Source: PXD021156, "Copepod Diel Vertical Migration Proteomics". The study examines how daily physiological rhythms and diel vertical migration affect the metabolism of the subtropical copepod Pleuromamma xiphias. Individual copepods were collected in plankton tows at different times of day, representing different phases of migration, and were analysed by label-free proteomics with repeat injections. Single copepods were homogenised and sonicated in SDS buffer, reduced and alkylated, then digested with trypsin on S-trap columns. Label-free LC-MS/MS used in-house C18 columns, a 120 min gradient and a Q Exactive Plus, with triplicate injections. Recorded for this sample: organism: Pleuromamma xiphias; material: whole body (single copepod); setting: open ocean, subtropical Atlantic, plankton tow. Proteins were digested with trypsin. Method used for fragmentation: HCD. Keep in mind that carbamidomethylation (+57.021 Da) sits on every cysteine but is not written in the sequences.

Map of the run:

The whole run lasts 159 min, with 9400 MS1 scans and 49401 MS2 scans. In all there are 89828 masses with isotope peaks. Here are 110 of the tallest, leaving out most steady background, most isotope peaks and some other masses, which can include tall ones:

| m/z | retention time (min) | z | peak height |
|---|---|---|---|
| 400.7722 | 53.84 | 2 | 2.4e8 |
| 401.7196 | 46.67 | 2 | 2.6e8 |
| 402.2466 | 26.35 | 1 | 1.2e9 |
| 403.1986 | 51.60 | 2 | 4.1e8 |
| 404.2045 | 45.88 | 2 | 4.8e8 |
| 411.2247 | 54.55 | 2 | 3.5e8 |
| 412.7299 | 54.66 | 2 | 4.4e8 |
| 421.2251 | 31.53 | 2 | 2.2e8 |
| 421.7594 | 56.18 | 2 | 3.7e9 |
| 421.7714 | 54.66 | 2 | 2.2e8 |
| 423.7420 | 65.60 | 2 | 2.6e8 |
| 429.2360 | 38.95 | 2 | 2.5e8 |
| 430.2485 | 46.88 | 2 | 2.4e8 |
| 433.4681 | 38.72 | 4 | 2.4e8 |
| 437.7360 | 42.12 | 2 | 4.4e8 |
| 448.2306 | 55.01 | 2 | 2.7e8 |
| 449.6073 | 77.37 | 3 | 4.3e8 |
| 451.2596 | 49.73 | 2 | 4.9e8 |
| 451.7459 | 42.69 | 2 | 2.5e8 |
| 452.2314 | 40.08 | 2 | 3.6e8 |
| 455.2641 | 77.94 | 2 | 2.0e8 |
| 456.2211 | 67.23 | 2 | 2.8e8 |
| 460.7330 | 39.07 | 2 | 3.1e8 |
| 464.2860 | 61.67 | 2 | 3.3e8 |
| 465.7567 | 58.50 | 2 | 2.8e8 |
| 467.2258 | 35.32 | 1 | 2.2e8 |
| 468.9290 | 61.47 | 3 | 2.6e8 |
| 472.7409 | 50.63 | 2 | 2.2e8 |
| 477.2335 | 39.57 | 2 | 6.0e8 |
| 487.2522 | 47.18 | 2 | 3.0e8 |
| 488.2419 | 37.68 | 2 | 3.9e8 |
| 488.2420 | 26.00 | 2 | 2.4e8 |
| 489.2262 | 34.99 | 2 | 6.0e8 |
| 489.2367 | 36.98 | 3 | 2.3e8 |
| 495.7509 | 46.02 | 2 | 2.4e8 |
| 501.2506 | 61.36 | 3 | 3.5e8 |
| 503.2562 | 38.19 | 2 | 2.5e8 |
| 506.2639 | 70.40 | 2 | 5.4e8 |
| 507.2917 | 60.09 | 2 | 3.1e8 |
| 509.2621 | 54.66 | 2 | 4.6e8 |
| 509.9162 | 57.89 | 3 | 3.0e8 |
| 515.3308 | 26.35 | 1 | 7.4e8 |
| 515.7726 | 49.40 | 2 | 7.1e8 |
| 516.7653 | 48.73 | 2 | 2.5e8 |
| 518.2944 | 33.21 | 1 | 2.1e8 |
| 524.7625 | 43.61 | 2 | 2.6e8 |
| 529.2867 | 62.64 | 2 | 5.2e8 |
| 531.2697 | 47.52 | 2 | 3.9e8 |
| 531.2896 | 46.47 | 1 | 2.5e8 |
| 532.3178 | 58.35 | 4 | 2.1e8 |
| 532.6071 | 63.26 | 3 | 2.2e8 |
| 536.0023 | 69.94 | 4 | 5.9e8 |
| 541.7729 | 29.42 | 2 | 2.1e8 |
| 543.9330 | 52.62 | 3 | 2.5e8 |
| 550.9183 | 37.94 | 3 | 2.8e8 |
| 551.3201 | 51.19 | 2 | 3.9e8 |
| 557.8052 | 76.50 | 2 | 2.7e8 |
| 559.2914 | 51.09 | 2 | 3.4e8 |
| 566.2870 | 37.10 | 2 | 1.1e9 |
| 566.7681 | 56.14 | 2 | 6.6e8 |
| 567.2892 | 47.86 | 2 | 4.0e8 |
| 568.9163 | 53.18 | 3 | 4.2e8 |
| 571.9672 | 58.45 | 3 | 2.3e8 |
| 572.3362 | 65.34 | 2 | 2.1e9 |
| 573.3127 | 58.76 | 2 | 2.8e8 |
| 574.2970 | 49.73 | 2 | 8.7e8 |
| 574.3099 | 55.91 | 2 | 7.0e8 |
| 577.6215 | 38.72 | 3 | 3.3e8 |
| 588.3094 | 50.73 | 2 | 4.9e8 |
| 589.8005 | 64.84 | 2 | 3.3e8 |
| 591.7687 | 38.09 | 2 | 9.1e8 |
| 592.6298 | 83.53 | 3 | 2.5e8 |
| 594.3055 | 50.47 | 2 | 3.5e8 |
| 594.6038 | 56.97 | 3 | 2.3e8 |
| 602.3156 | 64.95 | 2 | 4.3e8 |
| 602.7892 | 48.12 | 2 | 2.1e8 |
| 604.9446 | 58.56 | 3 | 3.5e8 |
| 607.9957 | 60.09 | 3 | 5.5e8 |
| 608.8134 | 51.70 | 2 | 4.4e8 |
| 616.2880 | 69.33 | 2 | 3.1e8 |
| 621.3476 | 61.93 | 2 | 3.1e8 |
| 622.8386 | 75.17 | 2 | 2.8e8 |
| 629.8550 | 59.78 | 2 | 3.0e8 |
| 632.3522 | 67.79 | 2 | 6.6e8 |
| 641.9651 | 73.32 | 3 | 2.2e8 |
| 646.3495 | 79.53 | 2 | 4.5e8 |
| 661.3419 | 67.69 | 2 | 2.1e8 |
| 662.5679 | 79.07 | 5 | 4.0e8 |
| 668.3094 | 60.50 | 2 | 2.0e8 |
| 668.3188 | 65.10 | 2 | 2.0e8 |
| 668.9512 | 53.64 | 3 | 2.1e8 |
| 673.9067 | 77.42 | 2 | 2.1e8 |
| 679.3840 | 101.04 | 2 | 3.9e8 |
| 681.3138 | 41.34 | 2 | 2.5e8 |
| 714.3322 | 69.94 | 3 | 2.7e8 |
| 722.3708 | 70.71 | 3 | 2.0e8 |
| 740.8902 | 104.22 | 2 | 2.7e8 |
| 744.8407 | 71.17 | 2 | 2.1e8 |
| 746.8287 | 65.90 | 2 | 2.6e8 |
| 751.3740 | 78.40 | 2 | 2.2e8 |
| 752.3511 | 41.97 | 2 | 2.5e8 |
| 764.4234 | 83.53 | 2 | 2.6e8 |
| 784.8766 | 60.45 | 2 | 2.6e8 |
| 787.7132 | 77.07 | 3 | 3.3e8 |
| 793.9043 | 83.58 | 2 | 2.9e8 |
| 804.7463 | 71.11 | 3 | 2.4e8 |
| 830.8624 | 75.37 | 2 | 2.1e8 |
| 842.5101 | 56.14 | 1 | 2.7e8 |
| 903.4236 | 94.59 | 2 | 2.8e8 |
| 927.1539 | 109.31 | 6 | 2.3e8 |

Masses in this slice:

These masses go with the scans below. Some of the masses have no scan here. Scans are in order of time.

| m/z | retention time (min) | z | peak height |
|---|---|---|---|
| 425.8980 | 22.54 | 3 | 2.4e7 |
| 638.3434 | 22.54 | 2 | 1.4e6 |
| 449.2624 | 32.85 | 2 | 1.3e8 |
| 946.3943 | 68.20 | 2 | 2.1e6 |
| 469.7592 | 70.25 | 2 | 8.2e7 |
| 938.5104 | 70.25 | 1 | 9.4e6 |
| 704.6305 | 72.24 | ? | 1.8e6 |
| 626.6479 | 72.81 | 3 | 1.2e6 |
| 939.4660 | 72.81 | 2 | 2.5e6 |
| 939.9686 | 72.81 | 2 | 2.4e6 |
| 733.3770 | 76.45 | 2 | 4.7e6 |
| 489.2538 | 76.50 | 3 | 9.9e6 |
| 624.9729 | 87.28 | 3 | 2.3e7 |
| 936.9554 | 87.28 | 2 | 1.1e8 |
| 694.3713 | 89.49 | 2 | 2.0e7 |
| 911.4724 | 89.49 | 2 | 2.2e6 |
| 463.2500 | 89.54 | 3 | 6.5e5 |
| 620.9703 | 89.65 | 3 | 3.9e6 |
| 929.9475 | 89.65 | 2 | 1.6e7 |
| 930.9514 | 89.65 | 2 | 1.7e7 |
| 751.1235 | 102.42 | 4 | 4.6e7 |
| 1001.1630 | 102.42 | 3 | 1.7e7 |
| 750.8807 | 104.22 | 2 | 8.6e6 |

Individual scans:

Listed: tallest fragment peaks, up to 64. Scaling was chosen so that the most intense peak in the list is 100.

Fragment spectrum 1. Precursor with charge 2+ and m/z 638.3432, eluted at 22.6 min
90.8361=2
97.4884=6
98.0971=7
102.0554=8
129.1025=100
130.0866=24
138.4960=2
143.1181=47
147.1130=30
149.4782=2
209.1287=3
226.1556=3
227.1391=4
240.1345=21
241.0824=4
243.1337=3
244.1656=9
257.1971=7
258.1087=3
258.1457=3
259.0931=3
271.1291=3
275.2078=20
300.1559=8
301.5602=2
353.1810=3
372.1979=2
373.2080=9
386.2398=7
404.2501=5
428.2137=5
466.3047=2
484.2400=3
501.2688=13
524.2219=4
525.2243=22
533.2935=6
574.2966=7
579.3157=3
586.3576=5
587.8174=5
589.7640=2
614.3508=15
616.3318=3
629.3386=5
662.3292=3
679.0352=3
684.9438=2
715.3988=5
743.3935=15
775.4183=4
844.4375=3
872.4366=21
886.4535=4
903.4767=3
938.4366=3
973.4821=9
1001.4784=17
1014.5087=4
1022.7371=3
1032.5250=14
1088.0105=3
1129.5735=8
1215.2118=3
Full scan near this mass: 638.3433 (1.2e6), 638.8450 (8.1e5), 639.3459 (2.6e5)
Top candidate: TK(+14.02)EQLEEEKK
Estimated confidence: 90%
Fragment annotation: {"102.0554": "imm E", "129.1025": "y1-H2O", "130.0866": "y1-NH3", "147.1130": "y1", "226.1556": "b2-H2O", "227.1391": "b2-NH3", "240.1345": "internal EK-H2O", "241.0824": "internal EE-H2O", "243.1337": "internal LE", "244.1656": "b2", "257.1971": "y2-H2O", "258.1087": "internal EQ", "258.1457": "internal EK", "259.0931": "internal EE", "275.2078": "y2", "372.1979": "b6++", "373.2080": "b3", "386.2398": "y3-H2O", "404.2501": "y3", "484.2400": "b4-NH3", "501.2688": "b4", "533.2935": "y4", "586.3576": "a5", "587.8174": "y9++", "614.3508": "b5", "629.3386": "parent-H2O++", "662.3292": "y5", "715.3988": "a6", "743.3935": "b6", "775.4183": "y6", "844.4375": "a7", "872.4366": "b7", "886.4535": "y7-NH3", "903.4767": "y7", "973.4821": "a8", "1001.4784": "b8", "1014.5087": "y8-H2O", "1032.5250": "y8", "1129.5735": "b9"}

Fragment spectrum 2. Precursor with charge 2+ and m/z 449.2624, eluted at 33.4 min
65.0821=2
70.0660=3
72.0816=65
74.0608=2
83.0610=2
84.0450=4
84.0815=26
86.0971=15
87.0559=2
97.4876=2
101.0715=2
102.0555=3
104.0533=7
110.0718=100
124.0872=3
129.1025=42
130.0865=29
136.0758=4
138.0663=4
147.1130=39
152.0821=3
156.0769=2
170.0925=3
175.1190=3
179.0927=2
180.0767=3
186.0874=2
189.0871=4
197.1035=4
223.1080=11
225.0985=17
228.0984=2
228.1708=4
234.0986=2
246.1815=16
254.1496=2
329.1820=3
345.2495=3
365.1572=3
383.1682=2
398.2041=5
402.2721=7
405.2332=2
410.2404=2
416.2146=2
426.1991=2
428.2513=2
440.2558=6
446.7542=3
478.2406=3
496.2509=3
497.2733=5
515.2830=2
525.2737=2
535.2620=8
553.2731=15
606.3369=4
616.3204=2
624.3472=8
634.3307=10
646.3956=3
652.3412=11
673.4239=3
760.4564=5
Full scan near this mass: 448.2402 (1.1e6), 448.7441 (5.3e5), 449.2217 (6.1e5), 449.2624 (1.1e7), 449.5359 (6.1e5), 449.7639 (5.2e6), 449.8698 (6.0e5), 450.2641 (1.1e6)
Top candidate: HSTGVAVVK
Estimated confidence: 65%
Close rivals: SHTGVAVVK (confidence 10%)
The order of two neighbouring residues is in doubt.
Fragment annotation (best match): {"72.0816": "imm V", "74.0608": "imm T", "84.0815": "imm K-NH3", "110.0718": "imm H", "129.1025": "y1-H2O", "130.0865": "y1-NH3", "147.1130": "y1", "189.0871": "internal ST", "197.1035": "a2", "225.0985": "b2", "228.1708": "y2-H2O", "246.1815": "y2", "329.1820": "internal TGVA", "345.2495": "y3", "365.1572": "b4-H2O", "383.1682": "b4", "440.2558": "parent-H2O++", "535.2620": "b6-H2O", "553.2731": "b6", "624.3472": "a7", "634.3307": "b7-H2O", "652.3412": "b7", "673.4239": "y7", "760.4564": "y8"}

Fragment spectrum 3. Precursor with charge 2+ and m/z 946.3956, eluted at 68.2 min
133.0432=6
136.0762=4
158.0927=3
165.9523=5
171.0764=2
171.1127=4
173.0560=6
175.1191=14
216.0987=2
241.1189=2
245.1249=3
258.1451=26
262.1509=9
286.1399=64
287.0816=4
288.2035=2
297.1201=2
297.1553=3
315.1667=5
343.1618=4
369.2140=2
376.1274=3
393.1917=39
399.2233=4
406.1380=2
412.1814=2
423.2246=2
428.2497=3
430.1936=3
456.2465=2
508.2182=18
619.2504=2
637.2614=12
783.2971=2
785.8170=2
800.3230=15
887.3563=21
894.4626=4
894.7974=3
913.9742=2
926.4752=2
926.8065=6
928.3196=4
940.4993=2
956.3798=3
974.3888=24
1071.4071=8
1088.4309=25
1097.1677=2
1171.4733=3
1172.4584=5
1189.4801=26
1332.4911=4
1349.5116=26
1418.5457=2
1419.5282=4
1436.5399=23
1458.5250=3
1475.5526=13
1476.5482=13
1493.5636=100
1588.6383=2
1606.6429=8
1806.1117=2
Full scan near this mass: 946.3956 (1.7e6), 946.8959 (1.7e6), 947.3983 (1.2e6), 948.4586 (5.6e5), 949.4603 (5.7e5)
Top candidate: DGLIGSCTNSSYEDM(+15.99)AR
Estimated confidence: 99%
Fragment annotation: {"133.0432": "imm C(cam)", "136.0762": "imm Y", "158.0927": "y1-NH3", "171.1127": "internal GL", "173.0560": "b2", "175.1191": "y1", "216.0987": "internal TN", "258.1451": "a3", "286.1399": "b3", "376.1274": "internal CTN", "393.1917": "y3", "399.2233": "b4", "406.1380": "internal GSCT", "428.2497": "a5", "456.2465": "b5", "508.2182": "y4", "619.2504": "y5-H2O", "637.2614": "y5", "783.2971": "y6-NH3", "800.3230": "y6", "887.3563": "y7", "956.3798": "y8-H2O", "974.3888": "y8", "1071.4071": "y9-NH3", "1088.4309": "y9", "1171.4733": "y10-H2O", "1172.4584": "y10-NH3", "1189.4801": "y10", "1332.4911": "y11-NH3", "1349.5116": "y11", "1419.5282": "y12-NH3", "1436.5399": "y12", "1475.5526": "y13-H2O", "1476.5482": "y13-NH3", "1493.5636": "y13", "1588.6383": "y14-H2O", "1606.6429": "y14"}

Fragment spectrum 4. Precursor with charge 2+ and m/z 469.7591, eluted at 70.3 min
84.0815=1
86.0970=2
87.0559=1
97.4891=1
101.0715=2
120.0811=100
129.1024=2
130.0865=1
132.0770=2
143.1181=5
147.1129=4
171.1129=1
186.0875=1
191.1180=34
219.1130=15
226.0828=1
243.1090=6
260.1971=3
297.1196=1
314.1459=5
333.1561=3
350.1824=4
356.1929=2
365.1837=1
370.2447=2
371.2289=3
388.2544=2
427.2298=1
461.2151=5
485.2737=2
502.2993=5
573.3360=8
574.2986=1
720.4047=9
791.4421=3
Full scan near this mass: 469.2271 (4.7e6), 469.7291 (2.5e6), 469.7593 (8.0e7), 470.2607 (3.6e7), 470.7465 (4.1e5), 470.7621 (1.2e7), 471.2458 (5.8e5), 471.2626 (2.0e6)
Top candidate: FAFANQLK
Estimated confidence: 99%
Fragment annotation: {"84.0815": "imm K-NH3", "86.0970": "imm L/I", "87.0559": "imm N", "101.0715": "imm Q", "120.0811": "imm F", "129.1024": "y1-H2O", "130.0865": "y1-NH3", "147.1129": "y1", "186.0875": "internal AN", "191.1180": "a2", "219.1130": "b2", "243.1090": "internal NQ", "260.1971": "y2", "314.1459": "internal ANQ", "333.1561": "internal FAN", "356.1929": "internal NQL", "370.2447": "y3-H2O", "371.2289": "y3-NH3", "388.2544": "y3", "427.2298": "internal ANQL", "461.2151": "internal FANQ", "485.2737": "y4-NH3", "502.2993": "y4", "573.3360": "y5", "720.4047": "y6", "791.4421": "y7"}

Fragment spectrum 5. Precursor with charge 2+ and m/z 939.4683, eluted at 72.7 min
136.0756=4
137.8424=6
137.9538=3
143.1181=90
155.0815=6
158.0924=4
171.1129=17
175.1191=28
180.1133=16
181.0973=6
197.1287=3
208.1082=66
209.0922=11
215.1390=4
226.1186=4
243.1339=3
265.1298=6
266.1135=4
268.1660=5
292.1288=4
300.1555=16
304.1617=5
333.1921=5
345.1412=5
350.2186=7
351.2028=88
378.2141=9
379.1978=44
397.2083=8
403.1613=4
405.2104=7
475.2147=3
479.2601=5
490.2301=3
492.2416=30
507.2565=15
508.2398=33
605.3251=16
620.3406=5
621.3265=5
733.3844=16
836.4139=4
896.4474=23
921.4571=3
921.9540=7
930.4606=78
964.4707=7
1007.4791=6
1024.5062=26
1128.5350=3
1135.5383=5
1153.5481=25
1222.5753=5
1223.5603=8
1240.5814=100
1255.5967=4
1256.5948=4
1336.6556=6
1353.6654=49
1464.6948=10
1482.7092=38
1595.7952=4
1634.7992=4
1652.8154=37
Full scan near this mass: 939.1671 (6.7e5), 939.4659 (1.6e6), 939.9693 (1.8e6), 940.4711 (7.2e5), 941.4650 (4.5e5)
Top candidate: QPGIEISEQYQISTER
Estimated confidence: 99%
Fragment annotation: {"136.0756": "imm Y", "143.1181": "internal GI-CO", "155.0815": "internal PG", "158.0924": "y1-NH3", "171.1129": "internal GI", "175.1191": "y1", "208.1082": "b2-H2O", "209.0922": "b2-NH3", "215.1390": "internal IE-CO", "226.1186": "b2", "243.1339": "internal IE", "265.1298": "b3-H2O", "266.1135": "b3-NH3", "268.1660": "internal PGI", "292.1288": "internal QY", "300.1555": "internal GIE", "304.1617": "y2", "345.1412": "internal SEQ", "378.2141": "b4-H2O", "379.1978": "b4-NH3", "397.2083": "internal PGIE", "405.2104": "y3", "475.2147": "y4-NH3", "492.2416": "y4", "507.2565": "b5-H2O", "508.2398": "b5-NH3", "605.3251": "y5", "620.3406": "b6-H2O", "621.3265": "b6-NH3", "733.3844": "y6", "836.4139": "b8-H2O", "896.4474": "y7", "930.4606": "parent-H2O++", "964.4707": "b9-H2O", "1007.4791": "y8-NH3", "1024.5062": "y8", "1135.5383": "y9-H2O", "1153.5481": "y9", "1222.5753": "y10-H2O", "1223.5603": "y10-NH3", "1240.5814": "y10", "1255.5967": "b11-H2O", "1256.5948": "b11-H2O iso1", "1353.6654": "y11", "1464.6948": "y12-H2O", "1482.7092": "y12", "1595.7952": "y13", "1634.7992": "y14-H2O", "1652.8154": "y14"}

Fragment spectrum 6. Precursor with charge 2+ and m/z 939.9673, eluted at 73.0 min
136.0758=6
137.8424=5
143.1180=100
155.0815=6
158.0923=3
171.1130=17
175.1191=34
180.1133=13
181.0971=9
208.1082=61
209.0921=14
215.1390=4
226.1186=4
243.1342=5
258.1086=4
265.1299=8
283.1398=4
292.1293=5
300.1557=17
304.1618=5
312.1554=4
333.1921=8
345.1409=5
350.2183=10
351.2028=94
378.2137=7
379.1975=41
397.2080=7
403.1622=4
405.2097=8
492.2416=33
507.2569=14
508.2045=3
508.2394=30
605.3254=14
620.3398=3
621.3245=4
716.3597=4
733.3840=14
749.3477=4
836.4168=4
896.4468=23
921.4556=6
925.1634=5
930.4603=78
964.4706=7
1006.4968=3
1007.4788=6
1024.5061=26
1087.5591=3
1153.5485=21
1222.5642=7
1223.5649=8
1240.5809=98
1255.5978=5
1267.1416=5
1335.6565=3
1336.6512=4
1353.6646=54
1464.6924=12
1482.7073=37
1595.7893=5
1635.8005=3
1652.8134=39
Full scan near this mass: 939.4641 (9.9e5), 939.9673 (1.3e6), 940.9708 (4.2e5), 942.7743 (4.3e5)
Top candidate: QPGIEISEQYQISTER selected as M+1
Estimated confidence: 99%
Fragment annotation: {"136.0758": "imm Y", "143.1180": "internal GI-CO", "155.0815": "internal PG", "158.0923": "y1-NH3", "171.1130": "internal GI", "175.1191": "y1", "208.1082": "b2-H2O", "209.0921": "b2-NH3", "215.1390": "internal IE-CO", "226.1186": "b2", "243.1342": "internal IE", "258.1086": "internal EQ", "265.1299": "b3-H2O", "283.1398": "b3", "292.1293": "internal QY", "300.1557": "internal GIE", "304.1618": "y2", "345.1409": "internal SEQ", "378.2137": "b4-H2O", "379.1975": "b4-NH3", "397.2080": "internal PGIE", "405.2097": "y3", "492.2416": "y4", "507.2569": "b5-H2O", "508.2045": "internal SEQY", "508.2394": "b5-NH3", "605.3254": "y5", "620.3398": "b6-H2O", "621.3245": "b6-NH3", "716.3597": "y6-NH3", "733.3840": "y6", "836.4168": "b8-H2O", "896.4468": "y7", "930.4603": "parent-H2O++", "964.4706": "b9-H2O", "1006.4968": "y8-H2O", "1007.4788": "y8-NH3", "1024.5061": "y8", "1153.5485": "y9", "1222.5642": "y10-H2O", "1223.5649": "y10-NH3", "1240.5809": "y10", "1255.5978": "b11-H2O", "1335.6565": "y11-H2O", "1336.6512": "y11-H2O iso1", "1353.6646": "y11", "1464.6924": "y12-H2O", "1482.7073": "y12", "1595.7893": "y13", "1635.8005": "y14-NH3", "1652.8134": "y14"}

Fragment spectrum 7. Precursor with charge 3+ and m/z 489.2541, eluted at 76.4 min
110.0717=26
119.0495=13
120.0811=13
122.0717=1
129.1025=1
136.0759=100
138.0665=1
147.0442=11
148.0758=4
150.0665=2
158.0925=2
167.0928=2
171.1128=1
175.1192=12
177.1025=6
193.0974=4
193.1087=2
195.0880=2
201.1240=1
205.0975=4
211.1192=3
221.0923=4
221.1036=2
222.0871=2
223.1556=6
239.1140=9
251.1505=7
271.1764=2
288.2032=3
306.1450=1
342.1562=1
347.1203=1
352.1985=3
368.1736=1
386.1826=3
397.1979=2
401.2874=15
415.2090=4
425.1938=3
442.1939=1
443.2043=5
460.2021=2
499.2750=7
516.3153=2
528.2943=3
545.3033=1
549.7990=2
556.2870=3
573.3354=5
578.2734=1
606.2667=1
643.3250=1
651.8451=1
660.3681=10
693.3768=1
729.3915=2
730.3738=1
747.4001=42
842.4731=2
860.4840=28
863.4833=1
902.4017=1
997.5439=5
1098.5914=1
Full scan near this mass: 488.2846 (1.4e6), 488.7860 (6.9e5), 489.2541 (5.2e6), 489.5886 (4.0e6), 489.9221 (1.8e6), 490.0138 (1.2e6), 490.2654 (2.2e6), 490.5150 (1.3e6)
Top candidate: YGFTHLSSGDLLR
Estimated confidence: 99%
Fragment annotation: {"110.0717": "imm H", "120.0811": "imm F", "136.0759": "imm Y", "158.0925": "y1-NH3", "175.1192": "y1", "177.1025": "internal GF-CO", "193.0974": "a2", "201.1240": "internal LS", "205.0975": "internal GF", "211.1192": "internal TH-CO", "221.0923": "b2", "221.1036": "internal TH-H2O", "223.1556": "internal HL-CO", "239.1140": "internal TH", "251.1505": "internal HL", "271.1764": "y2-NH3", "288.2032": "y2", "306.1450": "internal GFT", "347.1203": "internal SSGD", "352.1985": "internal THL", "368.1736": "internal FTH-H2O", "386.1826": "internal FTH", "401.2874": "y3", "443.2043": "internal GFTH", "499.2750": "y9++", "516.3153": "y4", "549.7990": "y10++", "573.3354": "y5", "578.2734": "a5", "606.2667": "b5", "643.3250": "y12-NH3++", "651.8451": "y12++", "660.3681": "y6", "729.3915": "y7-H2O", "730.3738": "y7-NH3", "747.4001": "y7", "842.4731": "y8-H2O", "860.4840": "y8", "997.5439": "y9", "1098.5914": "y10"}

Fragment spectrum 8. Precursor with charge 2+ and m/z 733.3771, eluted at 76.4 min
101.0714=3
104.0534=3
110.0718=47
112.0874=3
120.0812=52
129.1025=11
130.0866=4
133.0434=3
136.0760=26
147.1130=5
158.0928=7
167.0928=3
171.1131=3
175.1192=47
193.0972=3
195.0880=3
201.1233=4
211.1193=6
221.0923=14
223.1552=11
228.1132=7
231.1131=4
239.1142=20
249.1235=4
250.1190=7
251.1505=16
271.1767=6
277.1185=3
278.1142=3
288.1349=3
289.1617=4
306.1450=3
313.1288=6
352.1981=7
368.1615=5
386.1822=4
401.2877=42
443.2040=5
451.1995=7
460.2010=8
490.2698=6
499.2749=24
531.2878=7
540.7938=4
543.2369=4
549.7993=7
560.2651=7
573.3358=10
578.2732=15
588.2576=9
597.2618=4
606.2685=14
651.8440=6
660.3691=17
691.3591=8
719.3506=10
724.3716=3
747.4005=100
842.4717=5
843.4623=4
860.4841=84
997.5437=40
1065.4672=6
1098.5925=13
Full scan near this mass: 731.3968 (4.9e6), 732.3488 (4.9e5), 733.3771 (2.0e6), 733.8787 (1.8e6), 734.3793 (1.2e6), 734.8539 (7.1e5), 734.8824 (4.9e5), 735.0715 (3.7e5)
The same neutral mass as scan 7, in a different charge state and at about the same time. Shared peaks include that scan's y6, y7, y8, y9, y9++, y10, y10++ and y12++.
Top candidate: YGFTHLSSGDLLR
Estimated confidence: 99%
Fragment annotation: {"110.0718": "imm H", "112.0874": "imm R-NH3", "120.0812": "imm F", "136.0760": "imm Y", "158.0928": "y1-NH3", "175.1192": "y1", "193.0972": "a2", "201.1233": "internal LS", "211.1193": "internal TH-CO", "221.0923": "b2", "223.1552": "internal HL-CO", "231.1131": "internal FT-H2O", "239.1142": "internal TH", "249.1235": "internal FT", "251.1505": "internal HL", "271.1767": "y2-NH3", "288.1349": "internal GFT-H2O", "306.1450": "internal GFT", "352.1981": "internal THL", "368.1615": "b3", "386.1822": "internal FTH", "401.2877": "y3", "443.2040": "internal GFTH", "451.1995": "b4-H2O", "490.2698": "y9-H2O++", "499.2749": "y9++", "540.7938": "y10-H2O++", "549.7993": "y10++", "573.3358": "y5", "578.2732": "a5", "588.2576": "b5-H2O", "606.2685": "b5", "651.8440": "y12++", "660.3691": "y6", "691.3591": "a6", "719.3506": "b6", "724.3716": "parent-H2O++", "747.4005": "y7", "842.4717": "y8-H2O", "843.4623": "y8-NH3", "860.4841": "y8", "997.5437": "y9", "1065.4672": "b10", "1098.5925": "y10"}

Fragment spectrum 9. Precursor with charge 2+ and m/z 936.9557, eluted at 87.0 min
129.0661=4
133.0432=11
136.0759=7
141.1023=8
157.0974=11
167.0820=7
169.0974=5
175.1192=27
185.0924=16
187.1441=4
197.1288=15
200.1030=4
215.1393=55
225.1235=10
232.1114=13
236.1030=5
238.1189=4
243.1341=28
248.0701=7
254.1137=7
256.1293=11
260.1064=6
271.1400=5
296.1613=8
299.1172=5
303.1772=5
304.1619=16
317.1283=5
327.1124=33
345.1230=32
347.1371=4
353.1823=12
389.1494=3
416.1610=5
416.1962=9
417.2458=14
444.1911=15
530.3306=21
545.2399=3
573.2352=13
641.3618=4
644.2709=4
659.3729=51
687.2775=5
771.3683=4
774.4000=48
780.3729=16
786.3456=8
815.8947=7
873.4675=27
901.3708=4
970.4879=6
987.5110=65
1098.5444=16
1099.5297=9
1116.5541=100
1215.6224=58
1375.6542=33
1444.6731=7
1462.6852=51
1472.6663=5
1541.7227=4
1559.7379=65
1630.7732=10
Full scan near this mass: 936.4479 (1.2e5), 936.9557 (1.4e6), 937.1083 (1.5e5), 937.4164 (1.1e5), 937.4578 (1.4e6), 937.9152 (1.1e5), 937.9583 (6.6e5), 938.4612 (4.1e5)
Top candidate: not identified

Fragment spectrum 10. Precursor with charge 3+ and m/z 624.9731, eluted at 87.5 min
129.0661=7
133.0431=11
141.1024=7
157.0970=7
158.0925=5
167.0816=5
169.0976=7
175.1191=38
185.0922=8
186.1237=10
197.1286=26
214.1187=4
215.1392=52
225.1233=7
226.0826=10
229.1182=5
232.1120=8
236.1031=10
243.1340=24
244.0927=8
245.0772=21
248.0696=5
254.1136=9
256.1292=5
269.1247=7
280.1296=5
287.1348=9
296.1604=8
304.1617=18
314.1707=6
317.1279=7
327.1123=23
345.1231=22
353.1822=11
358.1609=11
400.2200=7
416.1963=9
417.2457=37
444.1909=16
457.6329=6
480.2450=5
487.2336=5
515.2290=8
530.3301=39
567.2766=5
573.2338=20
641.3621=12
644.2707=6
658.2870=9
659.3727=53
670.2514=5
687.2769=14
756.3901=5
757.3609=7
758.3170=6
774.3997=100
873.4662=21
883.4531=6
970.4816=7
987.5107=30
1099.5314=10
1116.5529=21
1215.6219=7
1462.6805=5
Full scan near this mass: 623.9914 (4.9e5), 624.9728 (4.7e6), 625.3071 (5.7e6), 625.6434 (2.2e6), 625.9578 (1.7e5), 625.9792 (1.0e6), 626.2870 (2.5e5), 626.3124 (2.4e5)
Top candidate: unassigned

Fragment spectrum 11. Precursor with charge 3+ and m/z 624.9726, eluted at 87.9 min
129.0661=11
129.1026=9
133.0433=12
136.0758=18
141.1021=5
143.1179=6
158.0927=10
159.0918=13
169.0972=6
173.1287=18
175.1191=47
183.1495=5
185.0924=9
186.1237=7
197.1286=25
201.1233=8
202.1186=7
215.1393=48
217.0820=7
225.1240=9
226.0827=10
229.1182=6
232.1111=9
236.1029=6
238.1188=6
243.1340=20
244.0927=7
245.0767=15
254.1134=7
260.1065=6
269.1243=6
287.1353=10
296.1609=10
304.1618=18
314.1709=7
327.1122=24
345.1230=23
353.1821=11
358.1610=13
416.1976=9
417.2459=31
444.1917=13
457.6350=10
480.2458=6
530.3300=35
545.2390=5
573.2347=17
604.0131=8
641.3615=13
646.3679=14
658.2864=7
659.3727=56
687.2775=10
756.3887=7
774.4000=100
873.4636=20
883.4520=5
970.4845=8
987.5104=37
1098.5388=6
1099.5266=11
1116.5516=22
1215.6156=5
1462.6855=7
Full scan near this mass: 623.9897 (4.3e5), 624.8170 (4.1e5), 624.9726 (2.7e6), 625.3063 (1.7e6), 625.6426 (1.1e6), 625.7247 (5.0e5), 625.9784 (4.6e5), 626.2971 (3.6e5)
Top candidate: no confident match

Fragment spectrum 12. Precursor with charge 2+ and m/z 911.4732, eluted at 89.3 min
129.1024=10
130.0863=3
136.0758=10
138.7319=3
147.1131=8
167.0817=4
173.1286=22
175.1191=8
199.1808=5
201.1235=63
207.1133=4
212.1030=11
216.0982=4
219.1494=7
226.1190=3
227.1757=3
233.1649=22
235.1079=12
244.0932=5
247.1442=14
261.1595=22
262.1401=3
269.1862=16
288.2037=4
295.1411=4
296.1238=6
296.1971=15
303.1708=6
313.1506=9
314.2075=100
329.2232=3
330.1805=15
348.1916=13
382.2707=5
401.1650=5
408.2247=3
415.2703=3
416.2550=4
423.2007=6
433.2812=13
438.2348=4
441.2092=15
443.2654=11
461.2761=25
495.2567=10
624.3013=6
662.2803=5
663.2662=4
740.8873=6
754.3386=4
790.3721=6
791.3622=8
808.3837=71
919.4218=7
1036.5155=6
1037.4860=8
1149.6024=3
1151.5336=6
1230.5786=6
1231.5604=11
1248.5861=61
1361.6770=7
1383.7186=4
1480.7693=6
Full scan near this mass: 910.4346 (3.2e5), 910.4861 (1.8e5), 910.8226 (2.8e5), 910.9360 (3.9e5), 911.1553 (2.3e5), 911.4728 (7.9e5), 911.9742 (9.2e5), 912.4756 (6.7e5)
Top candidate: SLLFVPEVQ(+0.98)PSESFNK
Estimated confidence: 60%
Close rivals: SLLFVPEVQPSESFNK selected as M+1 (confidence 30%)
Deamidation and a 13C precursor both add about 1 Da.
Fragment annotation (best match): {"129.1024": "y1-H2O", "130.0863": "y1-NH3", "147.1131": "y1", "173.1286": "a2", "199.1808": "internal LL-CO", "201.1235": "b2", "207.1133": "internal SF-CO", "219.1494": "internal FV-CO", "227.1757": "internal LL", "235.1079": "internal SF", "247.1442": "internal FV", "261.1595": "y2", "296.1971": "b3-H2O", "314.2075": "b3", "401.1650": "internal PSES", "408.2247": "y3", "433.2812": "a4", "443.2654": "b4-H2O", "461.2761": "b4", "495.2567": "y4", "624.3013": "y5", "662.2803": "internal PSESFN", "790.3721": "y7-H2O", "791.3622": "y7-NH3", "808.3837": "y7", "919.4218": "y8-H2O"}

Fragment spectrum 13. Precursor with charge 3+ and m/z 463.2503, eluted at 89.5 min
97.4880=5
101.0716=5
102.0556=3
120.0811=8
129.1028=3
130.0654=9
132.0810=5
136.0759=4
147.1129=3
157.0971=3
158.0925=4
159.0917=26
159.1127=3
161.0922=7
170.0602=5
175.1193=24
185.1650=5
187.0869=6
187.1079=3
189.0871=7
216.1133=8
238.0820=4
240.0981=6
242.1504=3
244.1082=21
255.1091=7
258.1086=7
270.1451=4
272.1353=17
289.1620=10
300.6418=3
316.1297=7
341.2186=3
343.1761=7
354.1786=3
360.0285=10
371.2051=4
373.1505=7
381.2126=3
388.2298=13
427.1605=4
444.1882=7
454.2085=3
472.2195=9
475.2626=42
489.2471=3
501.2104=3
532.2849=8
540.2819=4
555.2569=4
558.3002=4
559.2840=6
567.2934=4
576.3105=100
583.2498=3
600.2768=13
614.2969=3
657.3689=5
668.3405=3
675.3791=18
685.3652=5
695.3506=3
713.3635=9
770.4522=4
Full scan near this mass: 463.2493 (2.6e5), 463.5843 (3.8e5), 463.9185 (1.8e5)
Top candidate: VGWEQLVTSVNR
Estimated confidence: 99%
Fragment annotation: {"101.0716": "imm Q", "102.0556": "imm E", "129.1028": "a2", "157.0971": "b2", "158.0925": "y1-NH3", "159.0917": "imm W", "159.1127": "internal SV-CO", "161.0922": "internal TS-CO", "175.1193": "y1", "187.1079": "internal SV", "189.0871": "internal TS", "216.1133": "internal GW-CO", "240.0981": "internal EQ-H2O", "242.1504": "internal QL", "244.1082": "internal GW", "258.1086": "internal EQ", "272.1353": "y2-NH3", "289.1620": "y2", "316.1297": "internal WE", "341.2186": "internal QLV", "343.1761": "b3", "371.2051": "y3-NH3", "373.1505": "internal GWE", "388.2298": "y3", "444.1882": "internal WEQ", "454.2085": "b4-H2O", "472.2195": "b4", "475.2626": "y4", "501.2104": "internal GWEQ", "558.3002": "y5-H2O", "559.2840": "y5-NH3", "576.3105": "y5", "583.2498": "b5-NH3", "600.2768": "b5", "657.3689": "y6-H2O", "675.3791": "y6", "685.3652": "a6", "695.3506": "b6-H2O", "713.3635": "b6", "770.4522": "y7-H2O"}

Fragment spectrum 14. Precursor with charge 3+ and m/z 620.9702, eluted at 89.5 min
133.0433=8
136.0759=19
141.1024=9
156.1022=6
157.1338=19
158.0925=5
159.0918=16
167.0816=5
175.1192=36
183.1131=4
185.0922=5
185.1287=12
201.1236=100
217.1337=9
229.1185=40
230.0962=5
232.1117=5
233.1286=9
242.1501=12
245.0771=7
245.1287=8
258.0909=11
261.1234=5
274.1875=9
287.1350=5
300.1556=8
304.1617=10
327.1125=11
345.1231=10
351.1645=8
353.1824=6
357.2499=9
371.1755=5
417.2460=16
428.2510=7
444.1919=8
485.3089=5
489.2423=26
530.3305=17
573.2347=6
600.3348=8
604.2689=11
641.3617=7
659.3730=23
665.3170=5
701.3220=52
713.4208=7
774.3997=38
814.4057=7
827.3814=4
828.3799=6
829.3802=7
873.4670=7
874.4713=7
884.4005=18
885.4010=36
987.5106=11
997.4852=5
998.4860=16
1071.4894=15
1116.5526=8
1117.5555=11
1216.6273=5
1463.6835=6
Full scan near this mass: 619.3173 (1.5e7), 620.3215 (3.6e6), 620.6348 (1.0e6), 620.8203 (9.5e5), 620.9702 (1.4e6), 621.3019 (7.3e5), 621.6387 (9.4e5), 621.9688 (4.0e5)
Top candidate: DIAPSCVENVDELIER selected as M+2
Estimated confidence: 99%
Fragment annotation: {"133.0433": "imm C(cam)", "158.0925": "y1-NH3", "175.1192": "y1", "201.1236": "a2", "229.1185": "b2", "287.1350": "y2-NH3", "300.1556": "b3", "304.1617": "y2", "327.1125": "internal PSC-H2O", "345.1231": "internal PSC", "417.2460": "y3", "444.1919": "internal PSCV", "530.3305": "y4", "573.2347": "internal PSCVE", "641.3617": "y5-H2O", "659.3730": "y5", "774.3997": "y6", "873.4670": "y7", "874.4713": "y7 iso1", "987.5106": "y8", "1116.5526": "y9", "1117.5555": "y9 iso1"}

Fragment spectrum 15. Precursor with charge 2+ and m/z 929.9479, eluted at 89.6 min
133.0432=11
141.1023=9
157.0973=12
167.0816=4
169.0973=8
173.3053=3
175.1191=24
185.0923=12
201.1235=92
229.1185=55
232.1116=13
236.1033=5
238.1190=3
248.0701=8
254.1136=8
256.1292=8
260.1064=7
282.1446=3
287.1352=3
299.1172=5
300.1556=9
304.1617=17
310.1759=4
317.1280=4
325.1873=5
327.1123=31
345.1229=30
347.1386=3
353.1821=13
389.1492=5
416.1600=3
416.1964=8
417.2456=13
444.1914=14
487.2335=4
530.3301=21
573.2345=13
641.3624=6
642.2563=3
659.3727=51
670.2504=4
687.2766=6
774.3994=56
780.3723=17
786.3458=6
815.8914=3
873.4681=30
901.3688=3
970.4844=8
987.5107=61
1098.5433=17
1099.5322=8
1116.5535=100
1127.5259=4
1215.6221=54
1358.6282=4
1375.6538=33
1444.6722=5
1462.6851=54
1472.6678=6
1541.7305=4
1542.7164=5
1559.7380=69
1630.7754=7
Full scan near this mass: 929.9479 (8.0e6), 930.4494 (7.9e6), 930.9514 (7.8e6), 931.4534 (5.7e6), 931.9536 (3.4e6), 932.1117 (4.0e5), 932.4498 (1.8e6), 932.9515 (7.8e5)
Top candidate: DIAPSCVENVDELIER
Estimated confidence: 99%
Fragment annotation: {"133.0432": "imm C(cam)", "141.1023": "internal AP-CO", "157.0973": "internal PS-CO", "167.0816": "internal PS-H2O", "169.0973": "internal AP", "175.1191": "y1", "185.0923": "internal PS", "201.1235": "a2", "229.1185": "b2", "232.1116": "internal CV-CO", "238.1190": "internal APS-H2O", "248.0701": "internal SC", "256.1292": "internal APS", "260.1064": "internal CV", "282.1446": "b3-H2O", "287.1352": "y2-NH3", "300.1556": "b3", "304.1617": "y2", "327.1123": "internal PSC-H2O", "345.1229": "internal PSC", "347.1386": "internal SCV", "389.1492": "internal CVE", "416.1600": "internal APSC", "417.2456": "y3", "444.1914": "internal PSCV", "530.3301": "y4", "573.2345": "internal PSCVE", "641.3624": "y5-H2O", "659.3727": "y5", "687.2766": "internal PSCVEN", "774.3994": "y6", "780.3723": "y13++", "815.8914": "y14++", "873.4681": "y7", "970.4844": "y8-NH3", "987.5107": "y8", "1098.5433": "y9-H2O", "1099.5322": "y9-NH3", "1116.5535": "y9", "1215.6221": "y10", "1358.6282": "y11-NH3", "1375.6538": "y11", "1444.6722": "y12-H2O", "1462.6851": "y12", "1541.7305": "y13-H2O", "1542.7164": "y13-NH3", "1559.7380": "y13", "1630.7754": "y14"}

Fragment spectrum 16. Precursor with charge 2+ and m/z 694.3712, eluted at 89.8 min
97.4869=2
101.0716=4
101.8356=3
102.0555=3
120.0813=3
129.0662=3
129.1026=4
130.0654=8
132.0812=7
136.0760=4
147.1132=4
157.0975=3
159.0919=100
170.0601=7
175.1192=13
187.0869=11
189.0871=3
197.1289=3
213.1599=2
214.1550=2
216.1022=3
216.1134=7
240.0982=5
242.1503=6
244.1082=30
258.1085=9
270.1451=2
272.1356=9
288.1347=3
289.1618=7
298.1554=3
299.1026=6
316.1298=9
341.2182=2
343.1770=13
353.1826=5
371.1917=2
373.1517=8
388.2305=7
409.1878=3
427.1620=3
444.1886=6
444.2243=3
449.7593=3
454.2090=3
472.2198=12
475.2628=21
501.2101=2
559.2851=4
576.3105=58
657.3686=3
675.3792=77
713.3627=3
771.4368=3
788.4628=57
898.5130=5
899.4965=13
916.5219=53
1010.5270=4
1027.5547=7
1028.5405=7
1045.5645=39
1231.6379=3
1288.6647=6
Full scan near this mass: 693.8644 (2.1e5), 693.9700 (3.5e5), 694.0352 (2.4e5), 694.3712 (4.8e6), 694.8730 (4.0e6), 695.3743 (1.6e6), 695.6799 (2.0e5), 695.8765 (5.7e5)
Same neutral mass as scan 13, in a different charge state and at about the same time. The peaks in common include scan 13's b4, b6, y1, y2, y3, y4, y5 and y6.
Top candidate: VGWEQLVTSVNR
Estimated confidence: 99%
Fragment annotation: {"101.0716": "imm Q", "102.0555": "imm E", "129.1026": "a2", "157.0975": "b2", "159.0919": "imm W", "175.1192": "y1", "189.0871": "internal TS", "213.1599": "internal LV", "214.1550": "internal QL-CO", "216.1134": "internal GW-CO", "240.0982": "internal EQ-H2O", "242.1503": "internal QL", "244.1082": "internal GW", "258.1085": "internal EQ", "272.1356": "y2-NH3", "288.1347": "internal WE-CO", "289.1618": "y2", "316.1298": "internal WE", "341.2182": "internal QLV", "343.1770": "b3", "353.1826": "internal EQL-H2O", "371.1917": "internal EQL", "373.1517": "internal GWE", "388.2305": "y3", "444.1886": "internal WEQ", "444.2243": "a4", "449.7593": "y8-H2O++", "454.2090": "b4-H2O", "472.2198": "b4", "475.2628": "y4", "501.2101": "internal GWEQ", "559.2851": "y5-NH3", "576.3105": "y5", "657.3686": "y6-H2O", "675.3792": "y6", "713.3627": "b6", "771.4368": "y7-NH3", "788.4628": "y7", "898.5130": "y8-H2O", "899.4965": "y8-NH3", "916.5219": "y8", "1027.5547": "y9-H2O", "1028.5405": "y9-NH3", "1045.5645": "y9", "1231.6379": "y10", "1288.6647": "y11"}

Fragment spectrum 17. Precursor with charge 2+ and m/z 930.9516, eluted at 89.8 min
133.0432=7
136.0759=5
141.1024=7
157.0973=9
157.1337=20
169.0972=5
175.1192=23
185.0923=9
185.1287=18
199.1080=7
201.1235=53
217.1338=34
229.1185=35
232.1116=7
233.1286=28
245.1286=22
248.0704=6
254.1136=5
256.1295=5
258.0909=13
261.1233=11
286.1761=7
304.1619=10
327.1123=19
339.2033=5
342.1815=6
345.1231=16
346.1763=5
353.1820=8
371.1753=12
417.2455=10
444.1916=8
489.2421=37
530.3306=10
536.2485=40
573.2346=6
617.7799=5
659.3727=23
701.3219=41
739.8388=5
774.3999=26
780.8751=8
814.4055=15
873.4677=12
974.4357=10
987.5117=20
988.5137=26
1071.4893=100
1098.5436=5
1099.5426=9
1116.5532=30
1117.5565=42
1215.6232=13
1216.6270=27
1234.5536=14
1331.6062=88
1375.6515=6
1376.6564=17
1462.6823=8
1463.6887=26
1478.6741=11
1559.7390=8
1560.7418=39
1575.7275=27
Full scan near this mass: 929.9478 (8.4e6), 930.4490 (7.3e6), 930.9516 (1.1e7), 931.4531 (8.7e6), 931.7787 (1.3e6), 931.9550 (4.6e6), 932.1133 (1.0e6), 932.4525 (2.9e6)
Top candidate: DIAPSCVENVDELIER selected as M+2
Estimated confidence: 99%
Fragment annotation: {"133.0432": "imm C(cam)", "175.1192": "y1", "201.1235": "a2", "229.1185": "b2", "256.1295": "internal APS", "304.1619": "y2", "327.1123": "internal PSC-H2O", "345.1231": "internal PSC", "417.2455": "y3", "444.1916": "internal PSCV", "530.3306": "y4", "573.2346": "internal PSCVE", "659.3727": "y5", "774.3999": "y6", "873.4677": "y7", "987.5117": "y8", "988.5137": "y8 iso1", "1098.5436": "y9-H2O", "1099.5426": "y9-H2O iso1", "1116.5532": "y9", "1117.5565": "y9 iso1", "1215.6232": "y10", "1216.6270": "y10 iso1", "1375.6515": "y11", "1376.6564": "y11 iso1", "1462.6823": "y12", "1463.6887": "y12 iso1", "1559.7390": "y13", "1560.7418": "y13 iso1"}

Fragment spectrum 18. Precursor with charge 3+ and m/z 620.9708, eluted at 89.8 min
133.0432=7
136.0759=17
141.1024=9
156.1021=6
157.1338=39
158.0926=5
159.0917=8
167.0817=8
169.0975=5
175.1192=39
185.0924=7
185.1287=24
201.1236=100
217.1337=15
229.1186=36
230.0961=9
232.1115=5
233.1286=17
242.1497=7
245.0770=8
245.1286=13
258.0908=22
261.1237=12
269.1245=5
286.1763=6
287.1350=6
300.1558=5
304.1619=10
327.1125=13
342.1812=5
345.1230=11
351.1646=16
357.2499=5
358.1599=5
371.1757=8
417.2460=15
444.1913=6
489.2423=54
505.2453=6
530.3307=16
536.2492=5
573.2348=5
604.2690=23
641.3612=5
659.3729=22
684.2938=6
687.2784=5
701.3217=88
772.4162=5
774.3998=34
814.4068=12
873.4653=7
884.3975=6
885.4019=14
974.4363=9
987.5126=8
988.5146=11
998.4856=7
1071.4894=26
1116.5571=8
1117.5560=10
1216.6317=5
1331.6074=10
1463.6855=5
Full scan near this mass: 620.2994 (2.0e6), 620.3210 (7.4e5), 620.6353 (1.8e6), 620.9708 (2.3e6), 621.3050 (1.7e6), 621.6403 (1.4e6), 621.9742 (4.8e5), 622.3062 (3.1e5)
Top candidate: DIAPSCVENVDELIER selected as M+2
Estimated confidence: 99%
Fragment annotation: {"133.0432": "imm C(cam)", "158.0926": "y1-NH3", "175.1192": "y1", "201.1236": "a2", "229.1186": "b2", "287.1350": "y2-NH3", "300.1558": "b3", "304.1619": "y2", "327.1125": "internal PSC-H2O", "345.1230": "internal PSC", "358.1599": "internal DEL", "417.2460": "y3", "444.1913": "internal PSCV", "530.3307": "y4", "573.2348": "internal PSCVE", "641.3612": "y5-H2O", "659.3729": "y5", "687.2784": "internal PSCVEN", "774.3998": "y6", "873.4653": "y7", "987.5126": "y8", "988.5146": "y8 iso1", "1116.5571": "y9", "1117.5560": "y9 iso1"}

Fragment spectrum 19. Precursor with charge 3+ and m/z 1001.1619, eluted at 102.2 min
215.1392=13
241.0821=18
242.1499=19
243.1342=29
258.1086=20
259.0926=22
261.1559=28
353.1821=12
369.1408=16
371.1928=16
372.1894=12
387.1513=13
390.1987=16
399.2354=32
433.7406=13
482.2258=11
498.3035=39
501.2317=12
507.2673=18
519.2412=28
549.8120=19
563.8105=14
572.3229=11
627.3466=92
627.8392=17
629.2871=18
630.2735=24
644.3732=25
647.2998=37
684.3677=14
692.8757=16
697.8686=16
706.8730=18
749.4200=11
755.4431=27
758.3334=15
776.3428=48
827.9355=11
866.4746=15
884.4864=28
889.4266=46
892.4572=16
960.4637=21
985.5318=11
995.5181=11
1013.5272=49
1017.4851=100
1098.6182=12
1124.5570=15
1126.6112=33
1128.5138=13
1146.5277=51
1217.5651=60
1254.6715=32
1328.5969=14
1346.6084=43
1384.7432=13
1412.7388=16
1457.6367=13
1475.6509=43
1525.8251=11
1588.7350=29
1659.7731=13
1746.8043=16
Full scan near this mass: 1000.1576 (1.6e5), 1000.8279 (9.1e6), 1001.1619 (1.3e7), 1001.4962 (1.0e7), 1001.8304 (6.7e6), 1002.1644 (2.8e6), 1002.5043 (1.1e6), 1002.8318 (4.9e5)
Top candidate: RLEVEKEELQAALEEAEAALEQEENK selected as M+3
Estimated confidence: 90%
Fragment annotation: {"215.1392": "internal LE-CO", "241.0821": "internal EE-H2O", "242.1499": "internal LQ", "243.1342": "internal LE", "258.1086": "internal EQ", "259.0926": "internal EE", "261.1559": "y2", "353.1821": "internal ELQ-H2O", "369.1408": "internal EQE-H2O", "371.1928": "internal ELQ", "372.1894": "y3-H2O", "387.1513": "internal EQE", "390.1987": "y3", "399.2354": "b3", "433.7406": "b7-H2O++", "498.3035": "b4", "501.2317": "y4-H2O", "507.2673": "b8++", "519.2412": "y4", "563.8105": "b9++", "627.3466": "b5", "627.8392": "b10++", "629.2871": "y5-H2O", "630.2735": "y5-NH3", "647.2998": "y5", "755.4431": "b6", "758.3334": "y6-H2O", "776.3428": "y6", "866.4746": "b7-H2O", "884.4864": "b7", "889.4266": "y7", "960.4637": "y8", "985.5318": "a8", "995.5181": "b8-H2O", "1013.5272": "b8", "1098.6182": "a9", "1126.6112": "b9", "1254.6715": "b10"}

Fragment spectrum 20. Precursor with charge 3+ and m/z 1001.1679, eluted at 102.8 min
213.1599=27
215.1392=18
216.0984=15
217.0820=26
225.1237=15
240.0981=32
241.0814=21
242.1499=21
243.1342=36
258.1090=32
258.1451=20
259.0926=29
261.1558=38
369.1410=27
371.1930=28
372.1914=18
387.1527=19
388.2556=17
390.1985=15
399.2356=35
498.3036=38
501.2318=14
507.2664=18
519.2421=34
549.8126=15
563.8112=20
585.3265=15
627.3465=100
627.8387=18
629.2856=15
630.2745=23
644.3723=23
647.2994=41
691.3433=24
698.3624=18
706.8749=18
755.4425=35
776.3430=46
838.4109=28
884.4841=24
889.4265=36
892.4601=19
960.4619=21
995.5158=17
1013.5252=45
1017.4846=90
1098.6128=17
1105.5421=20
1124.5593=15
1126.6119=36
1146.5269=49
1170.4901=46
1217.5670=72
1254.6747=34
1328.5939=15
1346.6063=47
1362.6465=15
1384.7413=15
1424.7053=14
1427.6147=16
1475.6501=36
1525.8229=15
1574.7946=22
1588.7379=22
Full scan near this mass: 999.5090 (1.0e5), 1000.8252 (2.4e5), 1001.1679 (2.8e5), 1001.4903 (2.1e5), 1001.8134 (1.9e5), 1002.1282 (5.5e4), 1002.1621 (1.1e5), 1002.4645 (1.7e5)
Top candidate: RLEVEKEELQAALEEAEAALEQEENK selected as M+3
Estimated confidence: 99%
Fragment annotation: {"215.1392": "internal LE-CO", "225.1237": "internal LE-H2O", "240.0981": "internal EQ-H2O", "241.0814": "internal EE-H2O", "242.1499": "internal LQ", "243.1342": "internal LE", "258.1090": "internal EQ", "258.1451": "internal EK", "259.0926": "internal EE", "261.1558": "y2", "369.1410": "internal EQE-H2O", "371.1930": "internal ELQ", "372.1914": "y3-H2O", "387.1527": "internal EQE", "390.1985": "y3", "399.2356": "b3", "498.3036": "b4", "501.2318": "y4-H2O", "507.2664": "b8++", "519.2421": "y4", "563.8112": "b9++", "627.3465": "b5", "627.8387": "b10++", "629.2856": "y5-H2O", "630.2745": "y5-NH3", "647.2994": "y5", "755.4425": "b6", "776.3430": "y6", "884.4841": "b7", "889.4265": "y7", "960.4619": "y8", "995.5158": "b8-H2O", "1013.5252": "b8", "1098.6128": "a9", "1126.6119": "b9", "1254.6747": "b10"}

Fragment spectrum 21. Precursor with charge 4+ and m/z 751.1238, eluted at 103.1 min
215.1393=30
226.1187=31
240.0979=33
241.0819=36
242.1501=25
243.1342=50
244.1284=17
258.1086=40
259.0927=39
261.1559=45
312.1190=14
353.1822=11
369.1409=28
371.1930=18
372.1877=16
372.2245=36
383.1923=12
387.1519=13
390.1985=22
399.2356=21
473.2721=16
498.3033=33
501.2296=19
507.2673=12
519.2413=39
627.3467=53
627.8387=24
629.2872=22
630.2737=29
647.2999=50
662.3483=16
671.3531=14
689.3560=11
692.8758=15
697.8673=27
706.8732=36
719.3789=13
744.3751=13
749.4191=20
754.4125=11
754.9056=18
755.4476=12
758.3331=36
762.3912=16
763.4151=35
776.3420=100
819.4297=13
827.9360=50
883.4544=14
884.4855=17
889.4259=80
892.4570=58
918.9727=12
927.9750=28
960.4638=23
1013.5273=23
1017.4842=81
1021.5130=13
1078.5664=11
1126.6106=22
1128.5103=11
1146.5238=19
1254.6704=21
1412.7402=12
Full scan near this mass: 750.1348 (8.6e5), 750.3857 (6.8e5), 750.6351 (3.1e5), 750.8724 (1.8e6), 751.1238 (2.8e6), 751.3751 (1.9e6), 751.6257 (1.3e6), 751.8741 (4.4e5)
Top candidate: RLEVEKEELQAALEEAEAALEQEENK selected as M+3
Estimated confidence: 85%
Fragment annotation: {"215.1393": "internal LE-CO", "240.0979": "internal EQ-H2O", "241.0819": "internal EE-H2O", "242.1501": "internal LQ", "243.1342": "internal LE", "244.1284": "y2-NH3", "258.1086": "internal EQ", "259.0927": "internal EE", "261.1559": "y2", "353.1822": "internal ELQ-H2O", "369.1409": "internal EQE-H2O", "371.1930": "internal ELQ", "372.1877": "y3-H2O", "387.1519": "internal EQE", "390.1985": "y3", "399.2356": "b3", "498.3033": "b4", "501.2296": "y4-H2O", "507.2673": "b8++", "519.2413": "y4", "627.3467": "b5", "627.8387": "b10++", "629.2872": "y5-H2O", "630.2737": "y5-NH3", "647.2999": "y5", "755.4476": "b6", "758.3331": "y6-H2O", "776.3420": "y6", "884.4855": "b7", "889.4259": "y7", "960.4638": "y8", "1013.5273": "b8", "1126.6106": "b9", "1254.6704": "b10"}

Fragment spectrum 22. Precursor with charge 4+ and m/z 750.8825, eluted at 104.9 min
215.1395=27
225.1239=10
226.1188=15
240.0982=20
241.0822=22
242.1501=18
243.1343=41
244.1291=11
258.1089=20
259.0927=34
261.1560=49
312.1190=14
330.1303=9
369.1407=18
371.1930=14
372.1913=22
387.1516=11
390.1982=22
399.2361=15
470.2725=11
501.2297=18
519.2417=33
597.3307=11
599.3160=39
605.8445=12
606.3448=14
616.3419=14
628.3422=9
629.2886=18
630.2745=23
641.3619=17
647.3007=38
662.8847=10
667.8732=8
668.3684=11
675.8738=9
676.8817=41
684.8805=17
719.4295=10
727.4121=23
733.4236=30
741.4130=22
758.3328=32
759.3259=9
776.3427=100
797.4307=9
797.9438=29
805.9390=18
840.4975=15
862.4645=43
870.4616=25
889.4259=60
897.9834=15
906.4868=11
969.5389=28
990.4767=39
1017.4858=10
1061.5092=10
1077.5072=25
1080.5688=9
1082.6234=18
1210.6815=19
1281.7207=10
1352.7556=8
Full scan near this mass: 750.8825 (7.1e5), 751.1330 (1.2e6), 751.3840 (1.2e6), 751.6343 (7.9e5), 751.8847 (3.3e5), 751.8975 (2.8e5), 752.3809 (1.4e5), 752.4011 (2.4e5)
Top candidate: RLEVEKEELQAALEEAEAALEQEENK selected as M+2
Estimated confidence: 90%
Fragment annotation: {"244.1291": "y2-NH3", "261.1560": "y2", "312.1190": "internal EEA-H2O", "330.1303": "internal EEA", "369.1407": "internal EQE-H2O", "371.1930": "internal ELQ", "372.1913": "y3-H2O", "387.1516": "internal EQE", "390.1982": "y3", "399.2361": "b3", "501.2297": "y4-H2O", "519.2417": "y4", "629.2886": "y5-H2O", "630.2745": "y5-NH3", "647.3007": "y5", "758.3328": "y6-H2O", "776.3427": "y6", "889.4259": "y7"}

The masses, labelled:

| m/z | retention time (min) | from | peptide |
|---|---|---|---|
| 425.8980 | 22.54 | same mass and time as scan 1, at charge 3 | TK(+14.02)EQLEEEKK |
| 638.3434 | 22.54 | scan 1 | TK(+14.02)EQLEEEKK |
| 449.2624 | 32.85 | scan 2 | HSTGVAVVK (uncertain) |
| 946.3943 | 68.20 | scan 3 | DGLIGSCTNSSYEDM(+15.99)AR |
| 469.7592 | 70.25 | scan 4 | FAFANQLK |
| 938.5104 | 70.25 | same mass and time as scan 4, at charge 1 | FAFANQLK |
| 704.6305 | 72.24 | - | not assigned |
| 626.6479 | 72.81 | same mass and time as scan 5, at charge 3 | QPGIEISEQYQISTER |
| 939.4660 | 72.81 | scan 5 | QPGIEISEQYQISTER |
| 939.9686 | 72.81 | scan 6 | QPGIEISEQYQISTER selected as M+1 |
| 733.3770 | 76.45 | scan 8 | YGFTHLSSGDLLR |
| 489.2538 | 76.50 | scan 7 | YGFTHLSSGDLLR |
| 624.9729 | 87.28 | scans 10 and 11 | not assigned |
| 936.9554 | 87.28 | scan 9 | not assigned |
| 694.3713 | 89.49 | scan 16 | VGWEQLVTSVNR |
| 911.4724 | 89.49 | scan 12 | SLLFVPEVQ(+0.98)PSESFNK (uncertain) |
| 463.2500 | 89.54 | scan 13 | VGWEQLVTSVNR |
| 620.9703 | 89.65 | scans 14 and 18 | DIAPSCVENVDELIER selected as M+2 |
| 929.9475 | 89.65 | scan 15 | DIAPSCVENVDELIER |
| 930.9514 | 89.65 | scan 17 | DIAPSCVENVDELIER selected as M+2 |
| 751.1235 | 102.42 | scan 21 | RLEVEKEELQAALEEAEAALEQEENK selected as M+3 |
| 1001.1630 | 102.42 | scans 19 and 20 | RLEVEKEELQAALEEAEAALEQEENK selected as M+3 |
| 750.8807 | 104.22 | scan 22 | RLEVEKEELQAALEEAEAALEQEENK selected as M+2 |